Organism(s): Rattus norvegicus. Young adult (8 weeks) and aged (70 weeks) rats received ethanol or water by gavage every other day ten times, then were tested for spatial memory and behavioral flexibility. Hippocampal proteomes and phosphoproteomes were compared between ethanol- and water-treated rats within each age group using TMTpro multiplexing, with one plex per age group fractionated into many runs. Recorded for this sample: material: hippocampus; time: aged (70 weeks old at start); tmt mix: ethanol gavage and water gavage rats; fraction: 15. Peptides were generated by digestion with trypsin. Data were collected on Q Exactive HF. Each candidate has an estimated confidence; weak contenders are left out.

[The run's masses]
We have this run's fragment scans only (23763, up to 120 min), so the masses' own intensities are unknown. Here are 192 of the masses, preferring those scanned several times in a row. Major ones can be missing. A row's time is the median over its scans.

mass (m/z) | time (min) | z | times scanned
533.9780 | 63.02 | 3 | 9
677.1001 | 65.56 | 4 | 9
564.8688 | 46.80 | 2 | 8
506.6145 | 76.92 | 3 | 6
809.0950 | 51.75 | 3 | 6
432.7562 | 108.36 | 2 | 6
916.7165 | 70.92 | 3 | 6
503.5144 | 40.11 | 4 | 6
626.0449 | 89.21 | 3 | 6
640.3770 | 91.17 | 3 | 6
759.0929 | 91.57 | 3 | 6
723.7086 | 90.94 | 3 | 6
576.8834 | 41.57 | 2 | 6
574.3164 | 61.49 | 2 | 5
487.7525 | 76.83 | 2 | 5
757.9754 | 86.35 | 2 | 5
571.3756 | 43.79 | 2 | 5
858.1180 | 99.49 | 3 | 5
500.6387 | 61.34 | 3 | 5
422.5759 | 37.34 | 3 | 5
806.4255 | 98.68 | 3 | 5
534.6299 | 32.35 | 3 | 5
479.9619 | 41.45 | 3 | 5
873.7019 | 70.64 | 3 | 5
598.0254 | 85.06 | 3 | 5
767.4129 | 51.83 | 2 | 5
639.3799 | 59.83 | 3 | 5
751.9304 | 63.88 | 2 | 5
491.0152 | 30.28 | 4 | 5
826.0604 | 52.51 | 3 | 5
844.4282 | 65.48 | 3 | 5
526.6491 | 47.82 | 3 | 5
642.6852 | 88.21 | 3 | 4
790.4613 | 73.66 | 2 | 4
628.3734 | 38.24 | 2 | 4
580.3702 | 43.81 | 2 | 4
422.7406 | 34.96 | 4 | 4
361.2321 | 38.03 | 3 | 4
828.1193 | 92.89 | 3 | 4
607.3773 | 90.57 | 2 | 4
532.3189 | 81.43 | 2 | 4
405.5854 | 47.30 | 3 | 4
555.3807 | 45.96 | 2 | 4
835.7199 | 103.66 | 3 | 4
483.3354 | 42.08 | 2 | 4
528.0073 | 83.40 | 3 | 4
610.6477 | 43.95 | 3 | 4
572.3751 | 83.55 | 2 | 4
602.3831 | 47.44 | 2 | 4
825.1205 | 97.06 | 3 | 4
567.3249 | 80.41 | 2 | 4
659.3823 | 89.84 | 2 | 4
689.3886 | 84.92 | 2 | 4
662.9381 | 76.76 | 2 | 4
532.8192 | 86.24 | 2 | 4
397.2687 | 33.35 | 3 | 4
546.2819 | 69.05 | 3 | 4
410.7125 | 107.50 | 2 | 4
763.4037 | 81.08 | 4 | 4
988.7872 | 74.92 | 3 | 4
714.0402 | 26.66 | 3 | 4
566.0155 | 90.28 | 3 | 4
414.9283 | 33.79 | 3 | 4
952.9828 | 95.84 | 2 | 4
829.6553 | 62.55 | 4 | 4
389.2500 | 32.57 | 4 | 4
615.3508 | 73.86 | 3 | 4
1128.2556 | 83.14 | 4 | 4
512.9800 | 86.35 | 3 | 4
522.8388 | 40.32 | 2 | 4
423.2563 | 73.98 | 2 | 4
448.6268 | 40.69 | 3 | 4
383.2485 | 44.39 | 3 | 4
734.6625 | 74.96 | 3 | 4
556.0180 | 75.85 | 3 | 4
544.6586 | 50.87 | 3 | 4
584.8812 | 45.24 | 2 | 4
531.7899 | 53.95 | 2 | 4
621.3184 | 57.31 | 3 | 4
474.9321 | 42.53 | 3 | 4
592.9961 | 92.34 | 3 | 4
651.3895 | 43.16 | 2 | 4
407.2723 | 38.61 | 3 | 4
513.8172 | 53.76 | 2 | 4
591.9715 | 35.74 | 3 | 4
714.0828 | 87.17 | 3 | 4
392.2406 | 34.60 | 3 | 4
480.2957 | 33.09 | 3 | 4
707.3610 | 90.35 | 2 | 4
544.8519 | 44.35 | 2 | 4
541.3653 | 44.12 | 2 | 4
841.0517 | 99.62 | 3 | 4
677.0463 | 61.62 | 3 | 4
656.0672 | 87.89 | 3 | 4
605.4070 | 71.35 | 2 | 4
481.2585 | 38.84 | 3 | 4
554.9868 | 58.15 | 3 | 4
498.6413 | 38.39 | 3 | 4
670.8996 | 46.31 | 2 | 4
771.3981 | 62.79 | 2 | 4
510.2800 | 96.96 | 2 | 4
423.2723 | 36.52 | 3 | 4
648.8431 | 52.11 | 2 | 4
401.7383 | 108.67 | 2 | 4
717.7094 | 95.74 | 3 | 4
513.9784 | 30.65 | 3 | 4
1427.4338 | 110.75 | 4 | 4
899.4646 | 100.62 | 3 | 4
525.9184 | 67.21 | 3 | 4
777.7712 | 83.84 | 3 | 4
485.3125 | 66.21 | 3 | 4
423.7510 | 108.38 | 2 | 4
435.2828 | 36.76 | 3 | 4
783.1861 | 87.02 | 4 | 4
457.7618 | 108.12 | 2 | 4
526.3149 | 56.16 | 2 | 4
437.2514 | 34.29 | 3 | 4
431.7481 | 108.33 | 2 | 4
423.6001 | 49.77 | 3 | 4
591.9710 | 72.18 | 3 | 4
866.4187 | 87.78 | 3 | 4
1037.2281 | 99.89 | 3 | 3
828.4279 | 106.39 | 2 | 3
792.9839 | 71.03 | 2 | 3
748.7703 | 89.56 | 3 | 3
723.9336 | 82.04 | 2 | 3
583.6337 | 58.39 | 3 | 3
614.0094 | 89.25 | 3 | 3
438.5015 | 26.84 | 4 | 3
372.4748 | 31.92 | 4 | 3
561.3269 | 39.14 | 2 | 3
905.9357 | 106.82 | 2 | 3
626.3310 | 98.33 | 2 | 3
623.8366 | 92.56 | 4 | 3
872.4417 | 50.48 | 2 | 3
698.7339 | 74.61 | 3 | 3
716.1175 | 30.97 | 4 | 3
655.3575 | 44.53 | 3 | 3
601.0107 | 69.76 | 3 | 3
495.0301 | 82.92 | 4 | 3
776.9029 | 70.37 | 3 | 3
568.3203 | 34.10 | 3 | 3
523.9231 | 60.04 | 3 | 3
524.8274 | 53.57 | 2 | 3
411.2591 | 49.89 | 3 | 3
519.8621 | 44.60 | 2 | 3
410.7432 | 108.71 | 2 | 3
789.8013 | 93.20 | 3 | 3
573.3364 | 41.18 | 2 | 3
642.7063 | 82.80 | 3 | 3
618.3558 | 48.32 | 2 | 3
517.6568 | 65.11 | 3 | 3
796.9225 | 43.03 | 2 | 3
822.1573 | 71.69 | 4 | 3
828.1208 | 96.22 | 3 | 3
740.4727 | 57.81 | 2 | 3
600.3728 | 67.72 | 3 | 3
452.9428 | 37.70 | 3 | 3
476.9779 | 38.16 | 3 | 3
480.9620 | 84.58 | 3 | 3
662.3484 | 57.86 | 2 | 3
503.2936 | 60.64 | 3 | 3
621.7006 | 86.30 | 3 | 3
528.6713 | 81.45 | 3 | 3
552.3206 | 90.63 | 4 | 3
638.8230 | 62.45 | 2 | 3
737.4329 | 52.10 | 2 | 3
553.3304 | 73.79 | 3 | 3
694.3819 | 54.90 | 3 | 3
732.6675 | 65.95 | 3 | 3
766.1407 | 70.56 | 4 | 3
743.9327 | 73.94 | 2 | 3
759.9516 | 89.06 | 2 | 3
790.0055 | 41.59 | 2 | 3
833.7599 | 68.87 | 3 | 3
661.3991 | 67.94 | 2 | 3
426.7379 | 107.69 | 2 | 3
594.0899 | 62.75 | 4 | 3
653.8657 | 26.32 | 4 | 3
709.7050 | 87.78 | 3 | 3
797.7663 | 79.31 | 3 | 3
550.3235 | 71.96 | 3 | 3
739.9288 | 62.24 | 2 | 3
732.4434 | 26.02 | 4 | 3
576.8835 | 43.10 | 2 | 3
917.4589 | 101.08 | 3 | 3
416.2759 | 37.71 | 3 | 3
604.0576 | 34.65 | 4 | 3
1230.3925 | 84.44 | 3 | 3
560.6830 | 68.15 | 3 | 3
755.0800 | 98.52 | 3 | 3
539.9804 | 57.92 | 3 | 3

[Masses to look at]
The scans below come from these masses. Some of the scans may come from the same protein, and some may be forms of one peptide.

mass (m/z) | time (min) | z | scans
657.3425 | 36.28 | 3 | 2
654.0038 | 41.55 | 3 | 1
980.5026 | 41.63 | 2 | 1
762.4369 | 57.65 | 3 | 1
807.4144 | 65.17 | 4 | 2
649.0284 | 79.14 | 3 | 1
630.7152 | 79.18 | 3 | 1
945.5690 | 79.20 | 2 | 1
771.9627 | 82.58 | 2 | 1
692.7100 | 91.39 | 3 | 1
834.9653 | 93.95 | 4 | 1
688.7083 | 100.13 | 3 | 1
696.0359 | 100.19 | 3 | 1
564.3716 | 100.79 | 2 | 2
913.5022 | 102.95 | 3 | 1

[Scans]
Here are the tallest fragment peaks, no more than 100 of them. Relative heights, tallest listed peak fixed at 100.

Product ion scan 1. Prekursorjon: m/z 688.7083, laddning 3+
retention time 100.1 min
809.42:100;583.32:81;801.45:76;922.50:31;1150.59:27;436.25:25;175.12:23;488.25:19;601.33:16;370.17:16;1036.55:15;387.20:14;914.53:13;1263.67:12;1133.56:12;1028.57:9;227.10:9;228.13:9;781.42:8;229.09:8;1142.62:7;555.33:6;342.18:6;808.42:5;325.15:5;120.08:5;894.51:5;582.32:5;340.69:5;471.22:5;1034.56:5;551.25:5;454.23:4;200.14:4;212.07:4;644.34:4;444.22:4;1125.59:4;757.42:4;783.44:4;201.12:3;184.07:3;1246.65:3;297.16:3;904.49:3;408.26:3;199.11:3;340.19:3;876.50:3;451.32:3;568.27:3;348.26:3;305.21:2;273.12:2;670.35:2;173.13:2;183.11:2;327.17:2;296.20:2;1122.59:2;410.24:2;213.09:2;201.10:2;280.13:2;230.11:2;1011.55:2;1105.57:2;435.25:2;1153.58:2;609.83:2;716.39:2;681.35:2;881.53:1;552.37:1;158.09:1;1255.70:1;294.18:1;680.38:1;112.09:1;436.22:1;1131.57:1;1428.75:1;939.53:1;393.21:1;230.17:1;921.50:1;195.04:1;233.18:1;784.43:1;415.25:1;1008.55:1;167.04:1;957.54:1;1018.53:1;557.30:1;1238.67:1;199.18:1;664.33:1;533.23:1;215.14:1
Peak identities: 112.09 imm(R-NH3); 120.08 imm(F); 158.09 y1-NH3; 173.13 internal LS-CO; 175.12 y1; 183.11 internal LS-H2O; 199.11 internal TP; 200.14 internal LN-CO; 201.10 internal NN-CO; 201.12 internal LS; 213.09 internal PD; 215.14 internal IT; 227.10 internal PE; 228.13 internal LN; 229.09 internal NN; 273.12 y2-NH3; 305.21 intact tag; 340.19 internal PEL; 342.18 internal LNN; 370.17 y3-NH3; 387.20 y3; 408.26 a1; 415.25 internal LSIT; 436.25 b1; 454.23 internal PELN; 471.22 y4-NH3; 488.25 y4; 555.33 a2; 568.27 internal PELNN; 583.32 b2; 601.33 y5; 670.35 y6-H2O; 680.38 b3; 681.35 internal PELNNL; 781.42 a4; 783.44 y7-H2O; 784.43 y7-NH3; 801.45 y7; 809.42 b4; 894.51 a5; 904.49 b5-H2O; 914.53 y8; 922.50 b5; 1008.55 a6; 1011.55 y9-NH3; 1018.53 b6-H2O; 1028.57 y9; 1036.55 b6; 1122.59 a7; 1125.59 y10-NH3; 1133.56 b7-NH3; 1142.62 y10; 1150.59 b7; 1238.67 y11-NH3; 1246.65 b8-NH3; 1255.70 y11; 1263.67 b8
Rank 1: [TMTpro]-MFPELNNLLSITPDR, probability 0.99
Source protein: Elongator complex protein 6 (Elp6, B2RYG8)

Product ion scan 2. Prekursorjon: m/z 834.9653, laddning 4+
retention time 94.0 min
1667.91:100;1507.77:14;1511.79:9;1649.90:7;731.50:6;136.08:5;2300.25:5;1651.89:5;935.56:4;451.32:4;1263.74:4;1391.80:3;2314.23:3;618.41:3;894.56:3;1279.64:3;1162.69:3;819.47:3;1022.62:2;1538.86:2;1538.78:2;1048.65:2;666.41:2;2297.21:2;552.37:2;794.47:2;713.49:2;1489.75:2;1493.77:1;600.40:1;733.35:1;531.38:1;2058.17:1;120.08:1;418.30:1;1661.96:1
Peak identities: 136.08 imm(Y); 418.30 b1; 451.32 y1; 531.38 b2; 552.37 y2; 600.40 b3-H2O; 618.41 b3; 666.41 y3; 713.49 b4-H2O; 731.50 b4; 794.47 y5; 894.56 b5; 1022.62 b6; 1661.96 b12; 2058.17 b15; 2297.21 y18-H2O
Rank 1: [TMTpro]-LLSLYQPDLASRPWIQDIEGANTK[TMTpro], probability 0.99
Source protein: Semaphorin 4B (Sema4b, F1LSV0)

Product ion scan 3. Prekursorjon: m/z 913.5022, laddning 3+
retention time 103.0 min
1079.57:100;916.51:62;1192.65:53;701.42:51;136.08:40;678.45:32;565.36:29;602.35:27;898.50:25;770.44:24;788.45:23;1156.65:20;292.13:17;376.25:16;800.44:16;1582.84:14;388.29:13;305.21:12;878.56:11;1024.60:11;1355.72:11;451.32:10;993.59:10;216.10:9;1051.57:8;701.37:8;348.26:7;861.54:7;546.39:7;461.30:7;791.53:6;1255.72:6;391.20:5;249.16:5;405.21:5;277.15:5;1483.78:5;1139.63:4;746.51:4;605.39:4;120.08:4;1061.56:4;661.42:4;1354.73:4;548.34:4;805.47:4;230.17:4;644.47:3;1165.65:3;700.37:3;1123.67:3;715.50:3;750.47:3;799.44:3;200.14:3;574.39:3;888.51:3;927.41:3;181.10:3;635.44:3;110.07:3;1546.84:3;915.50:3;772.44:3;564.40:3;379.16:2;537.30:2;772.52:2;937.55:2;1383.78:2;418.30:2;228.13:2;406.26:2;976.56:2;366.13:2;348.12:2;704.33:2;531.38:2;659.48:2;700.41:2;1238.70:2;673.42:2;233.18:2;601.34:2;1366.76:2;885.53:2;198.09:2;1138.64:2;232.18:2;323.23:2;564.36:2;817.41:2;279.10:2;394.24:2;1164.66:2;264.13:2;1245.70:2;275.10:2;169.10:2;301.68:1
Peak identities: 136.08 imm(Y); 198.09 internal SQ-H2O; 200.14 internal QV-CO; 216.10 internal SQ; 228.13 internal QV; 249.16 internal YI-CO; 264.13 internal QY-CO; 277.15 internal YI; 279.10 internal YD; 292.13 internal QY; 305.21 intact tag; 348.12 internal YDS-H2O; 348.26 a1; 366.13 internal YDS; 376.25 b1; 379.16 internal SQY; 391.20 internal YQV; 405.21 internal QYI; 546.39 internal LK[TMTpro]; 548.34 y2-NH3; 565.36 y2; 602.35 b3; 659.48 internal ILK[TMTpro]; 661.42 y3-NH3; 673.42 a4; 678.45 y3; 701.42 b4; 704.33 internal PEVSQY; 746.51 internal SILK[TMTpro]; 770.44 b5-H2O; 788.45 b5; 791.53 y4; 861.54 y5-NH3; 878.56 y5; 888.51 a6; 898.50 b6-H2O; 916.51 b6; 976.56 y6-NH3; 993.59 y6; 1051.57 a7; 1061.56 b7-H2O; 1079.57 b7; 1138.64 y7-H2O; 1139.63 y7-NH3; 1156.65 y7; 1164.66 a8; 1192.65 b8; 1238.70 y8-NH3; 1255.72 y8; 1355.72 b9; 1366.76 y9-NH3; 1383.78 y9; 1483.78 b10; 1546.84 y10; 1582.84 b11
Rank 1: [TMTpro]-APEVSQYIYQVYDSILK[TMTpro]N, probability 0.99
Source protein: AP-2 complex subunit beta (Ap2b1, P62944)

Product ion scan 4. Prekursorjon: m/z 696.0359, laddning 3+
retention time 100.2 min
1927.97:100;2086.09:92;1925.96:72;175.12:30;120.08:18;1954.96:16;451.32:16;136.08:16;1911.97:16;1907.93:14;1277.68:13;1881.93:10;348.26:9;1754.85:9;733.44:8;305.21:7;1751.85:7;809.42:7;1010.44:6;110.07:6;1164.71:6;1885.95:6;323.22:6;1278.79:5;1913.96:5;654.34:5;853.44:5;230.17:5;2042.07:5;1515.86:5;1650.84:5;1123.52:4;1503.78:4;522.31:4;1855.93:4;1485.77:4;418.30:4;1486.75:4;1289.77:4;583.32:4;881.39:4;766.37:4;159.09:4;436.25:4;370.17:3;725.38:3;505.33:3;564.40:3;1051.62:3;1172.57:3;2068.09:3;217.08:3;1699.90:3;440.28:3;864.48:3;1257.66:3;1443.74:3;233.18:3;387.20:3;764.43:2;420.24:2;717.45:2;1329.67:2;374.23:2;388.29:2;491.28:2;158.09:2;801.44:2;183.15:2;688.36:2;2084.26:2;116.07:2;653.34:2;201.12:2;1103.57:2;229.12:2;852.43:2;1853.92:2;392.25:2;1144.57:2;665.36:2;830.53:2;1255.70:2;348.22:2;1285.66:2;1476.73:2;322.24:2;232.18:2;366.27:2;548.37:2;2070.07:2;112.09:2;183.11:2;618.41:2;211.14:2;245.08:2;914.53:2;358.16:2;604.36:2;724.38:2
Compared with scan 1, this peptide measures about 21.98 Da heavier. The peaks in common include that scan's b1, b2, y1, y3, y8 and y11. Shifted by that mass: that scan's b7 to 1172.57, b8 to 1285.66.
Peak identities: 112.09 imm(R-NH3); 120.08 imm(F); 158.09 y1-NH3; 175.12 y1; 305.21 intact tag; 370.17 y3-NH3; 387.20 y3; 436.25 b1; 583.32 b2; 688.36 y6; 914.53 y8; 1144.57 a7; 1172.57 b7; 1255.70 y11; 1257.66 a8; 1285.66 b8; 1485.77 b10; 1486.75 y13-NH3; 1503.78 y13; 1650.84 y14; 1699.90 b12; 1911.97 b14; 2086.09 parent
Rank 1: [TMTpro]-MFPELNNLLSITPDR with a sodium ion in place of a proton (+21.982 Da); the site is not settled, probability 0.90
Source protein: Elongator complex protein 6 (Elp6, B2RYG8)

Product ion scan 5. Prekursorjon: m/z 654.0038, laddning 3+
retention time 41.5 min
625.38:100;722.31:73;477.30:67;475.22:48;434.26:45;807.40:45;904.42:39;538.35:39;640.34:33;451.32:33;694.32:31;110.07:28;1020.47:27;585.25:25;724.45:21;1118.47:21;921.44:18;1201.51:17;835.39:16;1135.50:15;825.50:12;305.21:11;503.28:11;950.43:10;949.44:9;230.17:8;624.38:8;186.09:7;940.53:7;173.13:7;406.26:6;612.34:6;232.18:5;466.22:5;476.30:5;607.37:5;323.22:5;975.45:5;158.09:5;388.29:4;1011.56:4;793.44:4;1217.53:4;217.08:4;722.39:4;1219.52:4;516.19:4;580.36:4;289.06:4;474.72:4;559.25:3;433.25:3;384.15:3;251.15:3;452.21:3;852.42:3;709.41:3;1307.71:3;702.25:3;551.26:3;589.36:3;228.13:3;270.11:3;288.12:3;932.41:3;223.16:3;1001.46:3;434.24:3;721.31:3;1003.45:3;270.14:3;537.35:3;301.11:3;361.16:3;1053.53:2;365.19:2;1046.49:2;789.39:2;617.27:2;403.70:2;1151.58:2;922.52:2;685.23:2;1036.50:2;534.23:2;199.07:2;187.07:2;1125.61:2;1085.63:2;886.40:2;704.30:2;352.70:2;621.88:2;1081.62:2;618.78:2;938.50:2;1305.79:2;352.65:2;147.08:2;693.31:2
Peak identities: 110.07 imm(H); 158.09 internal NA-CO; 186.09 internal NA; 187.07 internal AD; 199.07 internal DT-H2O; 217.08 internal DT; 223.16 internal HL-CO; 228.13 internal LN; 251.15 internal HL; 270.11 internal ADT-H2O; 288.12 internal ADT; 289.06 internal C[Trioxidation]H; 301.11 internal NAD; 305.21 intact tag; 352.65 b3-H2O^2; 365.19 internal HLN; 406.26 a1; 434.26 b1; 451.32 y1; 466.22 b5-H2O^2; 475.22 b5^2; 516.19 internal C[Trioxidation]HLN; 538.35 y2; 559.25 b7-H2O^2; 585.25 b2; 607.37 y3-H2O; 618.78 b8^2; 625.38 y3; 694.32 a3; 704.30 b3-H2O; 722.31 b3; 724.45 y4; 807.40 a4; 825.50 y5; 835.39 b4; 921.44 a5; 922.52 y6-H2O; 932.41 b5-NH3; 940.53 y6; 949.44 b5; 1003.45 b6-NH3; 1011.56 y7; 1020.47 b6; 1118.47 b7-NH3; 1125.61 y8; 1135.50 b7; 1219.52 b8-NH3
Rank 1: [TMTpro]-EC[Trioxidation]HLNADTVSSK[TMTpro], probability 0.90
Source protein: AP-2 complex subunit beta (Ap2b1, P62944)

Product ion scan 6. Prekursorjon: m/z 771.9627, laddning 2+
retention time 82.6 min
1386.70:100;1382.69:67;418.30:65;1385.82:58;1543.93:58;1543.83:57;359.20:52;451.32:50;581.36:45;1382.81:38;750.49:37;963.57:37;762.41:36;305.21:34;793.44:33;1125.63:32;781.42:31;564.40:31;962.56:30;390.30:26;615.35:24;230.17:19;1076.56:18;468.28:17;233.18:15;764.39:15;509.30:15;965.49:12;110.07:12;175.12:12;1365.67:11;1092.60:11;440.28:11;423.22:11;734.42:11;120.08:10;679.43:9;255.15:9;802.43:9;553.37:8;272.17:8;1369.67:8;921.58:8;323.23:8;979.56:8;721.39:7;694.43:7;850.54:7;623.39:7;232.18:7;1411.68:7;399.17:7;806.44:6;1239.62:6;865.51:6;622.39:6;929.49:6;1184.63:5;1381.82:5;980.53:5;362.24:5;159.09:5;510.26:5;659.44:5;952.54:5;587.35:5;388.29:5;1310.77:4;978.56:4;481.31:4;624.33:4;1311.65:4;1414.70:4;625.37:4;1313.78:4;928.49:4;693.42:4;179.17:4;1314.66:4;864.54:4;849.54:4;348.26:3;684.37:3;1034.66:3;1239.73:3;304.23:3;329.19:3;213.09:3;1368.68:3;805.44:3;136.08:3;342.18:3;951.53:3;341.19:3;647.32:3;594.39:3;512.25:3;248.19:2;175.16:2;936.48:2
Peak identities: 136.08 imm(Y); 159.09 imm(W); 305.21 intact tag; 390.30 a1; 399.17 internal PDW; 418.30 b1; 451.32 y1; 512.25 internal PDWL; 553.37 a2; 564.40 y2; 581.36 b2; 750.49 y3; 793.44 b4; 865.51 y4; 962.56 y5; 1092.60 b6; 1125.63 y6
Rank 1: [TMTpro]-IYPDWLK[TMTpro], probability 0.98
Source protein: Diacylglycerol kinase theta (Dgkq, D3ZEY4)
Apparently also in the isolation window: [TMTpro]-YFFPPLDSPR (2+, m/z 771.92): 175.12 y1; 272.17 y2; 359.20 y3; 615.35 b2; 684.37 y6; 762.41 b3; 781.42 y7; 928.49 y8; 1184.63 b7

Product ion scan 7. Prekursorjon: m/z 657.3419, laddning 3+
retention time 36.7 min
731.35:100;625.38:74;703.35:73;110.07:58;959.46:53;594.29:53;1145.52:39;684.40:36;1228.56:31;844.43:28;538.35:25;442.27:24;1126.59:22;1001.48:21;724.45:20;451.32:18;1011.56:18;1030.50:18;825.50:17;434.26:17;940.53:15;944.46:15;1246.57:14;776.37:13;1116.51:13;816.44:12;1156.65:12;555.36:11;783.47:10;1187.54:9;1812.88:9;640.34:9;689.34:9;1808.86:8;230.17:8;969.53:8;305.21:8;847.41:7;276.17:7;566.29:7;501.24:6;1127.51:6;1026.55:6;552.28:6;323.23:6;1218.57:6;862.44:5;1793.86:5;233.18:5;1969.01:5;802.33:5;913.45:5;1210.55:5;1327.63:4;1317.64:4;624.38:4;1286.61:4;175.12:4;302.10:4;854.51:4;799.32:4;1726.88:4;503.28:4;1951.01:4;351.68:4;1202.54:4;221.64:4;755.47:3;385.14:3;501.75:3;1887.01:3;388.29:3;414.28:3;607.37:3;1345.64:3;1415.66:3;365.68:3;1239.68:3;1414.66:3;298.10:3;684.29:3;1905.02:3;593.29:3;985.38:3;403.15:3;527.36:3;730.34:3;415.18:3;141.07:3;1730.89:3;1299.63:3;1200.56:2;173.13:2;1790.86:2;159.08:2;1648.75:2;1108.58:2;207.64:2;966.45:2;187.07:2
Against scan 5, the neutral mass is about 10.01 Da heavier. Shared peaks include scan 5's b1, y1, y2, y3, y4, y5, y6 and y7. Moved by the same mass: that scan's b5 to 959.46, b6 to 1030.50, b7 to 1145.52.
Peak identities: 110.07 imm(H); 159.08 internal N[Deamidated]A-CO; 187.07 internal N[Deamidated]A; 298.10 internal C[Carbamidomethyl]H; 302.10 internal N[Deamidated]AD; 305.21 intact tag; 403.15 internal N[Deamidated]ADT; 415.18 internal LN[Deamidated]AD; 434.26 b1; 451.32 y1; 538.35 y2; 566.29 a2; 594.29 b2; 607.37 y3-H2O; 625.38 y3; 703.35 a3; 724.45 y4; 731.35 b3; 816.44 a4; 825.50 y5; 844.43 b4; 940.53 y6; 959.46 b5; 1011.56 y7; 1030.50 b6; 1108.58 y8-H2O; 1126.59 y8; 1127.51 b7-H2O; 1145.52 b7; 1218.57 a8; 1228.56 b8-H2O; 1239.68 y9; 1246.57 b8; 1317.64 a9; 1327.63 b9-H2O; 1345.64 b9; 1414.66 b10-H2O; 1415.66 b10-H2O 13C
Rank 1: [TMTpro]-EC[Carbamidomethyl]HLN[Deamidated]ADTVSSK[TMTpro], probability 0.99
Source protein: AP-2 complex subunit beta (Ap2b1, P62944)

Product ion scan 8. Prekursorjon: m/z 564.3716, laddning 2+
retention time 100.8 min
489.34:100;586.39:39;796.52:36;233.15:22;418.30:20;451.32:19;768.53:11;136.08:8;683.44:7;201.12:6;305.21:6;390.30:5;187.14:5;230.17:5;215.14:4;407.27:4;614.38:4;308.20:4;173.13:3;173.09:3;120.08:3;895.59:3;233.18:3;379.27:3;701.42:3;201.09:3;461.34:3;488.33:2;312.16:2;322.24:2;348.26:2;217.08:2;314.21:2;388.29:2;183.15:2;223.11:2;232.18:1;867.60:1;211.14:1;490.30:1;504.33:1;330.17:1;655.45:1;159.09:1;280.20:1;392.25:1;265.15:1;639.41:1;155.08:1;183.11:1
Peak identities: 173.13 internal VT-CO; 183.11 internal VT-H2O; 183.15 internal PL-CO; 201.12 internal VT; 211.14 internal PL; 215.14 y2-H2O; 233.15 y2; 305.21 intact tag; 308.20 internal PPL; 314.21 y3-H2O; 390.30 a1; 407.27 internal PPLV; 418.30 b1; 461.34 a2; 489.34 b2; 586.39 b3; 639.41 y6; 655.45 a4; 683.44 b4; 768.53 a5; 796.52 b5; 867.60 a6; 895.59 b6
Rank 1: [TMTpro]-LAPPLVTL, probability 0.98
Source protein: AP-2 complex subunit beta (Ap2b1, P62944) (or a close relative)

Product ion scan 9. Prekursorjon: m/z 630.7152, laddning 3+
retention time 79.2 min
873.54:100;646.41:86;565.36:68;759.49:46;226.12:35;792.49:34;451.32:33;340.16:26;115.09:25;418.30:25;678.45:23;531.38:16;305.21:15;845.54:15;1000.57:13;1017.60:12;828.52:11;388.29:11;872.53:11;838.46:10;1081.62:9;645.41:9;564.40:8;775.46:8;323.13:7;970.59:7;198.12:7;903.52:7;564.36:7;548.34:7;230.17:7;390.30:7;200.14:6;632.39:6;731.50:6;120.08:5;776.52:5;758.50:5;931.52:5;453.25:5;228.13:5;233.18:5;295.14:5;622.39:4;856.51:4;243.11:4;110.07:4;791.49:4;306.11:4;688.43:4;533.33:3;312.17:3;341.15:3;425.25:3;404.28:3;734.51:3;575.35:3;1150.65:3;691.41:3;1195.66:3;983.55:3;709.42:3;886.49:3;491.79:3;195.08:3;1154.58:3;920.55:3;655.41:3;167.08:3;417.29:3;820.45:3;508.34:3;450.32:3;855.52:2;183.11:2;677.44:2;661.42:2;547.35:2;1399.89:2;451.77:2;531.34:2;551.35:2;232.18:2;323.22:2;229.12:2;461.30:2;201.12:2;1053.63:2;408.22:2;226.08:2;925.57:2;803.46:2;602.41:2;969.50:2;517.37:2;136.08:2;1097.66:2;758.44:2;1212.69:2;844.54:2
Peak identities: 198.12 internal PQ-CO; 200.14 internal LN-CO; 201.12 internal LD-CO; 226.12 internal PQ; 228.13 internal LN; 229.12 internal LD; 243.11 internal QN; 305.21 intact tag; 340.16 internal NPQ; 390.30 a1; 418.30 b1; 451.32 y1; 453.25 internal LNPQ; 531.38 b2; 547.35 y2-H2O; 548.34 y2-NH3; 565.36 y2; 646.41 b3; 661.42 y3-NH3; 678.45 y3; 731.50 a4; 759.49 b4; 775.46 y4-NH3; 792.49 y4; 845.54 a5; 855.52 b5-H2O; 856.51 b5-NH3; 873.54 b5; 903.52 y5-NH3; 920.55 y5; 970.59 b6; 1000.57 y6-NH3; 1017.60 y6; 1081.62 b7-NH3; 1195.66 b8-NH3; 1212.69 b8
Rank 1: [TMTpro]-LLDLNPQNINK[TMTpro], probability 0.99
Source protein: AP-2 complex subunit beta (Ap2b1, P62944)

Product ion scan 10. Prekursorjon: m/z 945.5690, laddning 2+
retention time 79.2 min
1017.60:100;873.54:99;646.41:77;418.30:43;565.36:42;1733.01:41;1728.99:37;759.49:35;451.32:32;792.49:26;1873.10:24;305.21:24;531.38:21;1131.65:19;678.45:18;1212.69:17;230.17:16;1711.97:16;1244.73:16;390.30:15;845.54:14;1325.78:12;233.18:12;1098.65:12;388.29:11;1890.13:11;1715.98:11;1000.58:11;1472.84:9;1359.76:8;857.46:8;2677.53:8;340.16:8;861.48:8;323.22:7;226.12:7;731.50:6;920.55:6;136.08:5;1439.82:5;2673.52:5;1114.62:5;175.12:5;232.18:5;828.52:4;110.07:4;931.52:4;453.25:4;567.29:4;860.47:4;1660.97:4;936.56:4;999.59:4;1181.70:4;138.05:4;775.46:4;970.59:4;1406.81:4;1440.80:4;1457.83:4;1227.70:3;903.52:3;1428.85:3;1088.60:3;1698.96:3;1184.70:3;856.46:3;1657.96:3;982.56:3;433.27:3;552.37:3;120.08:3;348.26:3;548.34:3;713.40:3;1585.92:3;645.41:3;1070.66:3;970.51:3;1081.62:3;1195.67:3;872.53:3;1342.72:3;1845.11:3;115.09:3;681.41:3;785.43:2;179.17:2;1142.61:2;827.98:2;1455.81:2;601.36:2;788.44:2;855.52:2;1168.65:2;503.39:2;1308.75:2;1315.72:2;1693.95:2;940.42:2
Same neutral mass as scan 9, at another charge and at about the same time. The peaks in common include scan 9's b6, b8, y1, y2, y3, y4, y5 and y6.
Peak identities: 226.12 internal PQ; 305.21 intact tag; 340.16 internal NPQ; 390.30 a1; 418.30 b1; 451.32 y1; 453.25 internal LNPQ; 503.39 a2; 531.38 b2; 548.34 y2-NH3; 565.36 y2; 567.29 internal PQNIN; 646.41 b3; 678.45 y3; 731.50 a4; 759.49 b4; 775.46 y4-NH3; 792.49 y4; 845.54 a5; 855.52 b5-H2O; 873.54 b5; 903.52 y5-NH3; 920.55 y5; 936.56 parent-H2O^2; 970.59 b6; 1000.58 y6-NH3; 1017.60 y6; 1070.66 a7; 1081.62 b7-NH3; 1098.65 b7; 1114.62 y7-NH3; 1131.65 y7; 1184.70 a8; 1195.67 b8-NH3; 1212.69 b8; 1227.70 y8-NH3; 1244.73 y8; 1308.75 b9-NH3; 1325.78 b9; 1342.72 y9-NH3; 1359.76 y9; 1439.82 b10; 1455.81 y10-NH3; 1472.84 y10; 1890.13 parent
Rank 1: [TMTpro]-LLDLNPQNINK[TMTpro], probability 0.99
Source protein: AP-2 complex subunit beta (Ap2b1, P62944)

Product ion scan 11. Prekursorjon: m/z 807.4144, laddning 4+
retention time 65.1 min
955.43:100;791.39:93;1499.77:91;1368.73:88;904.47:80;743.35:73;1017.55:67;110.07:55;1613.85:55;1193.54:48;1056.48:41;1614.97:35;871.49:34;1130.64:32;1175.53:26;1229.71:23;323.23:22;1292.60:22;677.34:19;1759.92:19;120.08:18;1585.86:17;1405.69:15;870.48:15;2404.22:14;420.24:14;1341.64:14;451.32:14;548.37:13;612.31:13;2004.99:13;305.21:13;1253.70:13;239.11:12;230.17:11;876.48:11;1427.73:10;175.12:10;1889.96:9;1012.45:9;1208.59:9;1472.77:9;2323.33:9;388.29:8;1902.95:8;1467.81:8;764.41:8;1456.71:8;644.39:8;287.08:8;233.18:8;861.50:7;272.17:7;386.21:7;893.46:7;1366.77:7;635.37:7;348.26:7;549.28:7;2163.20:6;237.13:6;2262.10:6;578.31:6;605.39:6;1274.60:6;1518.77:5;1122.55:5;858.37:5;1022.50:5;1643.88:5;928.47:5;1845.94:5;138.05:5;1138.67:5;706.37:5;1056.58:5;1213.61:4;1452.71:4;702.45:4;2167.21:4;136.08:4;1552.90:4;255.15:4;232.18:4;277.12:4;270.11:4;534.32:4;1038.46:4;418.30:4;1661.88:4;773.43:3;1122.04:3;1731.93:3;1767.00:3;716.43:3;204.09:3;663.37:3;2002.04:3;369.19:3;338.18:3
Peak identities: 175.12 y1; 305.21 intact tag; 348.26 a1; 534.32 b3; 635.37 b4; 644.39 y5; 764.41 b5; 773.43 y6; 870.48 y7; 893.46 b6; 1022.50 b7; 1056.58 y9; 1452.71 y14-NH3
Rank 1: [TMTpro]-AGTTEEETSK[TMTpro]DSGPGDSVPEAWVIR, probability 0.90
Source protein: Diacylglycerol kinase theta (Dgkq, D3ZEY4)

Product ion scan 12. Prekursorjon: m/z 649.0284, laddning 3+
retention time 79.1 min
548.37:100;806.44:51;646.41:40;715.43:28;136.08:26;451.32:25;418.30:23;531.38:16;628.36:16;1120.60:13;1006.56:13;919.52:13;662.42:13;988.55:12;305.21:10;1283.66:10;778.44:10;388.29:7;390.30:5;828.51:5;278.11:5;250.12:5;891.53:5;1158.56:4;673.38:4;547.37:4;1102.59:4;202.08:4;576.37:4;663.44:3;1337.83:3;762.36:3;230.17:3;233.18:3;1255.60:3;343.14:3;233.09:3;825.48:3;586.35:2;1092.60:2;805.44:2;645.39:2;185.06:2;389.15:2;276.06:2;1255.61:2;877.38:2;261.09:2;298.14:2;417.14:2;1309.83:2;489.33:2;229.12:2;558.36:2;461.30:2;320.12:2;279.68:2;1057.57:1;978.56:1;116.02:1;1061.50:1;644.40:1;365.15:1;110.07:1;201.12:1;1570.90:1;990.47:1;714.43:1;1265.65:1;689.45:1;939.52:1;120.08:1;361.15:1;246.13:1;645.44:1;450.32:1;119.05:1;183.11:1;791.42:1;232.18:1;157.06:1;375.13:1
Peak identities: 136.08 imm(Y); 183.11 internal LS-H2O; 201.12 internal LS; 202.08 internal SN; 229.12 internal LD; 250.12 internal NY-CO; 276.06 internal DC[Carbamidomethyl]; 278.11 internal NY; 305.21 intact tag; 343.14 internal C[Carbamidomethyl]LS-H2O; 361.15 internal C[Carbamidomethyl]LS; 365.15 internal SNY; 389.15 internal LDC[Carbamidomethyl]; 390.30 a1; 418.30 b1; 451.32 y1; 531.38 b2; 548.37 y2; 644.40 y3-H2O; 645.39 y3-NH3; 646.41 b3; 662.42 y3; 778.44 a4; 806.44 b4; 825.48 y4; 891.53 a5; 919.52 b5; 939.52 y5; 978.56 a6; 988.55 b6-H2O; 1006.56 b6; 1092.60 a7; 1102.59 b7-H2O; 1120.60 b7; 1265.65 b8-H2O; 1283.66 b8
Rank 1: [TMTpro]-ILDC[Carbamidomethyl]LSNYNPK[TMTpro], probability 0.99
Source protein: AP-2 complex subunit beta (Ap2b1, P62944)

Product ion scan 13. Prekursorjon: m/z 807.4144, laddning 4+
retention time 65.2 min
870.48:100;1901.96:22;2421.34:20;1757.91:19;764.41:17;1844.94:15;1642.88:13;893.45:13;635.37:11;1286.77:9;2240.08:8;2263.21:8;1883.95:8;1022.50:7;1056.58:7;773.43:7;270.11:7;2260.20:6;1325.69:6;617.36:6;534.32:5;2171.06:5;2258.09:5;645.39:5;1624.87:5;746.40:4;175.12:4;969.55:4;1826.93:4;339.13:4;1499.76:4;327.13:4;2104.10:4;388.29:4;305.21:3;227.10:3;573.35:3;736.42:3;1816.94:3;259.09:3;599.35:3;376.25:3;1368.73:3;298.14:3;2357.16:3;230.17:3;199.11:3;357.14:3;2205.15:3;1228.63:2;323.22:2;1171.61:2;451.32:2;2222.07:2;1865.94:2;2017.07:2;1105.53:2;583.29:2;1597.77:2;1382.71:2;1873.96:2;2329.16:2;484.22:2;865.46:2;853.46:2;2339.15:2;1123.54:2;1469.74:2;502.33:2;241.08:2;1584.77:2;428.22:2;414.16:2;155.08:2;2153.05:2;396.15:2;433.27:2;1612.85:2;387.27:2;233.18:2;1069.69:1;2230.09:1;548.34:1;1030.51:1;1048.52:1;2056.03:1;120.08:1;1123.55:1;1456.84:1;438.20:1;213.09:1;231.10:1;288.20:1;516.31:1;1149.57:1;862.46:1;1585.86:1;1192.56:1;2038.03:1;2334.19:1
Same precursor as scan 11 and at about the same time. The peaks in common include that scan's b4, b5, b6, b7, y1, y6, y7 and y9.
Peak identities: 155.08 internal GP; 175.12 y1; 199.11 internal PE-CO; 213.09 internal TE-H2O; 227.10 internal PE; 231.10 internal TE; 241.08 internal EE-H2O; 259.09 internal EE; 270.11 internal PGD; 288.20 y2; 298.14 internal PEA; 305.21 intact tag; 327.13 internal GPGD; 357.14 internal DSGP; 376.25 b1; 387.27 y3; 433.27 b2; 484.22 internal PEAW; 516.31 b3-H2O; 534.32 b3; 548.34 internal K[TMTpro]D; 573.35 y4; 583.29 internal PEAWV; 617.36 b4-H2O; 635.37 b4; 736.42 a5; 746.40 b5-H2O; 764.41 b5; 773.43 y6; 853.46 y7-NH3; 865.46 a6; 870.48 y7; 893.45 b6; 969.55 y8; 1022.50 b7; 1056.58 y9; 1105.53 b8-H2O; 1123.55 b8; 1171.61 y10; 1192.56 b9-H2O; 1228.63 y11; 1325.69 y12; 1382.71 y13; 1469.74 y14; 1584.77 y15; 1624.87 b10-H2O; 1642.88 b10; 1757.91 b11; 1816.94 a12; 1826.93 b12-H2O; 1844.94 b12; 1873.96 a13; 1883.95 b13-H2O; 1901.96 b13; 2017.07 y16; 2038.03 b15-H2O; 2056.03 b15; 2104.10 y17; 2153.05 b16-H2O; 2171.06 b16; 2205.15 y18; 2230.09 a17; 2240.08 b17-H2O; 2258.09 b17; 2329.16 a18; 2334.19 y19; 2339.15 b18-H2O; 2357.16 b18
Rank 1: [TMTpro]-AGTTEEETSK[TMTpro]DSGPGDSVPEAWVIR, probability 0.99
Source protein: Diacylglycerol kinase theta (Dgkq, D3ZEY4)

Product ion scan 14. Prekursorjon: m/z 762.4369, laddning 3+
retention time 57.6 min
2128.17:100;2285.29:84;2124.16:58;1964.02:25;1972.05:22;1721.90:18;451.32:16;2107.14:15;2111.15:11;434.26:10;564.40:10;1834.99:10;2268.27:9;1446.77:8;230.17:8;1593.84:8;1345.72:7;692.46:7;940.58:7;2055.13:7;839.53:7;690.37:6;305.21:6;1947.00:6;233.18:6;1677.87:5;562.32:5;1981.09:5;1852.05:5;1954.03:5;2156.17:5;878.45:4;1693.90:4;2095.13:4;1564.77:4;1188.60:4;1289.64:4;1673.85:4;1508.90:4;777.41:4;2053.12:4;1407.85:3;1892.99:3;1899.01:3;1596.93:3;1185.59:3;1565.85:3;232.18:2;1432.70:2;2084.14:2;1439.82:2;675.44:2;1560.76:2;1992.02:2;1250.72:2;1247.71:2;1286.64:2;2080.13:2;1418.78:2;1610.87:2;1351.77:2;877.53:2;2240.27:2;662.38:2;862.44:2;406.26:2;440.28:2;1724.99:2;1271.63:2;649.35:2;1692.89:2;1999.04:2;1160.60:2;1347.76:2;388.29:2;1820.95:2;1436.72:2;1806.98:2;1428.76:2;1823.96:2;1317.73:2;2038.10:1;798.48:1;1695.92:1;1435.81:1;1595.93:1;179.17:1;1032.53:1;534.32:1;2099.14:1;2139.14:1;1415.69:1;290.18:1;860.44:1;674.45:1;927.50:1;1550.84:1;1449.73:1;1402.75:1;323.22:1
Peak identities: none
Rank 1: no reliable match

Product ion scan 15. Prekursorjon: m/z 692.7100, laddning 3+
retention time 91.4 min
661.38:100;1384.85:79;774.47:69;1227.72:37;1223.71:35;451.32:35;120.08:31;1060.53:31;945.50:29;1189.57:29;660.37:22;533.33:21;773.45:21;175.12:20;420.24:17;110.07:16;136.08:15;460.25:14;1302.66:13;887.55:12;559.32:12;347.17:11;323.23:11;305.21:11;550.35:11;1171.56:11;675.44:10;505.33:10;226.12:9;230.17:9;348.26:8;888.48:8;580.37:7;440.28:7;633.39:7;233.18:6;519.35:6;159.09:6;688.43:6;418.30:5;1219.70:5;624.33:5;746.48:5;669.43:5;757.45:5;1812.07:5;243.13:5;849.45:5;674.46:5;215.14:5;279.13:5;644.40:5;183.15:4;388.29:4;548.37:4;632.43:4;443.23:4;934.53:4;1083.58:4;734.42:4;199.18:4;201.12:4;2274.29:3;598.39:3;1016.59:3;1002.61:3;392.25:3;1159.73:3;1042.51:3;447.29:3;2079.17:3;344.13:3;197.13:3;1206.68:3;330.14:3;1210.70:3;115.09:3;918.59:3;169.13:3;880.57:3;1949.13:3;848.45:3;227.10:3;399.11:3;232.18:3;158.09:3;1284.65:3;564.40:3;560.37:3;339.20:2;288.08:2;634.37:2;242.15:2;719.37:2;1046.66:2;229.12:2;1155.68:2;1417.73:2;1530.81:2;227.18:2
Peak identities: 158.09 y1-NH3; 175.12 y1; 197.13 internal LT-H2O; 199.18 internal LL-CO; 201.12 internal TV; 215.14 internal LT; 227.18 internal LL; 229.12 internal DL; 242.15 internal LQ; 243.13 internal LE; 288.08 internal DGD; 305.21 intact tag; 330.14 y3-NH3; 347.17 y3; 392.25 a1; 420.24 b1; 443.23 y4-NH3; 460.25 y4; 505.33 a2; 533.33 b2; 559.32 y5; 633.39 a3; 660.37 y6; 661.38 b3; 746.48 a4; 757.45 b4-NH3; 773.45 y7; 774.47 b4; 887.55 b5; 888.48 y8; 945.50 y9; 1016.59 b6; 1042.51 y10-H2O; 1060.53 y10; 1171.56 y11-H2O; 1189.57 y11; 1284.65 y12-H2O; 1302.66 y12
Rank 1: [TMTpro]-DLQLLEDGDLTVIGDR, probability 0.99
Source protein: Cystic fibrosis transmembrane conductance regulator (Abcc4, A0A8I5YBX7)

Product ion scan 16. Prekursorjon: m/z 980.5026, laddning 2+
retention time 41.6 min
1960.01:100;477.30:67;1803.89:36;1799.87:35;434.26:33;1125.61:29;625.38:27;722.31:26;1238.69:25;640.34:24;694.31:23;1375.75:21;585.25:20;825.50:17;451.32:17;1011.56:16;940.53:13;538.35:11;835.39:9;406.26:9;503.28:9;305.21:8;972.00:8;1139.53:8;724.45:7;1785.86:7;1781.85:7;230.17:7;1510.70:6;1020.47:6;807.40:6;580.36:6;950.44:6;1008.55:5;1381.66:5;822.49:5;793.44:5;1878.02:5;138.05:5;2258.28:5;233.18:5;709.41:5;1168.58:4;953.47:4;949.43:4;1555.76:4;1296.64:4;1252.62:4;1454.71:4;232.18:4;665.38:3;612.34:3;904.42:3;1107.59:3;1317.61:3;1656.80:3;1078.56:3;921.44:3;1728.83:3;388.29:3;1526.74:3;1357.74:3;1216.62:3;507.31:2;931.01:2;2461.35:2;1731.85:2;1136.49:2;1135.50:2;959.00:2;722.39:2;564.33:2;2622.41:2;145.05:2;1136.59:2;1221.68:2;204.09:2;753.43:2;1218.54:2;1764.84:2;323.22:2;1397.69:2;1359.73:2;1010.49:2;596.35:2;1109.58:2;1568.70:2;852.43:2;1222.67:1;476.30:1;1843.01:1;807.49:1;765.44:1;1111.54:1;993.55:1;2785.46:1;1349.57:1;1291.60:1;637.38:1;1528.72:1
The same neutral mass as scan 5, at another charge and at about the same time. Recurring here: scan 5's y1, y2, y3, y4, y5, y6, y7 and y8.
Peak identities: 305.21 intact tag; 406.26 a1; 434.26 b1; 451.32 y1; 538.35 y2; 585.25 b2; 625.38 y3; 694.31 a3; 722.31 b3; 724.45 y4; 807.40 a4; 807.49 y5-H2O; 825.50 y5; 835.39 b4; 921.44 a5; 940.53 y6; 949.43 b5; 993.55 y7-H2O; 1011.56 y7; 1020.47 b6; 1107.59 y8-H2O; 1125.61 y8; 1135.50 b7; 1218.54 b8-H2O; 1238.69 y9; 1317.61 b9-H2O; 1357.74 y10-H2O; 1375.75 y10; 1526.74 y11
Rank 1: [TMTpro]-EC[Trioxidation]HLNADTVSSK[TMTpro], probability 0.90
Source protein: AP-2 complex subunit beta (Ap2b1, P62944)

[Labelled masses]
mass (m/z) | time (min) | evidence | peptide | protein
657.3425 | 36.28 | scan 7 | [TMTpro]-EC[Carbamidomethyl]HLN[Deamidated]ADTVSSK[TMTpro] | Ap2b1
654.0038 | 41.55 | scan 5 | [TMTpro]-EC[Trioxidation]HLNADTVSSK[TMTpro] | Ap2b1
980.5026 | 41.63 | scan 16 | [TMTpro]-EC[Trioxidation]HLNADTVSSK[TMTpro] | Ap2b1
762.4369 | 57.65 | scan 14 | unlabelled | -
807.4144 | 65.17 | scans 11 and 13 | [TMTpro]-AGTTEEETSK[TMTpro]DSGPGDSVPEAWVIR | Dgkq
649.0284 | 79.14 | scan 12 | [TMTpro]-ILDC[Carbamidomethyl]LSNYNPK[TMTpro] | Ap2b1
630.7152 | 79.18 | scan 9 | [TMTpro]-LLDLNPQNINK[TMTpro] | Ap2b1
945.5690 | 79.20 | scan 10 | [TMTpro]-LLDLNPQNINK[TMTpro] | Ap2b1
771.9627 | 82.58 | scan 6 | [TMTpro]-IYPDWLK[TMTpro] | Dgkq
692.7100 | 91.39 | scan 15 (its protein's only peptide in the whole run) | [TMTpro]-DLQLLEDGDLTVIGDR | Abcc4 (rests on one peptide)
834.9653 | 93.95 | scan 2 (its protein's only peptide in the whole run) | [TMTpro]-LLSLYQPDLASRPWIQDIEGANTK[TMTpro] | Sema4b (rests on one peptide)
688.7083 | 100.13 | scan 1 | [TMTpro]-MFPELNNLLSITPDR | Elp6
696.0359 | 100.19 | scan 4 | [TMTpro]-MFPELNNLLSITPDR and a sodium ion in place of a proton (+21.982 Da), position not fixed by the fragments | Elp6
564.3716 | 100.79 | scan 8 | [TMTpro]-LAPPLVTL | Ap2b1 (or a close relative)
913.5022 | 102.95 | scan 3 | [TMTpro]-APEVSQYIYQVYDSILK[TMTpro]N | Ap2b1

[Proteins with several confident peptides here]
- Scans 3, 5, 7, 8, 9, 10, 12 and 16: 5 peptides of AP-2 complex subunit beta (Ap2b1, P62944). These scans cover residues 196-206, 222-232, 284-291, 856-867 and 920-937 of its 937 residues. 1 of the peptides could also come from a close relative.
- Scans 6, 11 and 13: 2 peptides of Diacylglycerol kinase theta (Dgkq, D3ZEY4). These scans cover residues 361-385 and 396-402 of its 937 residues.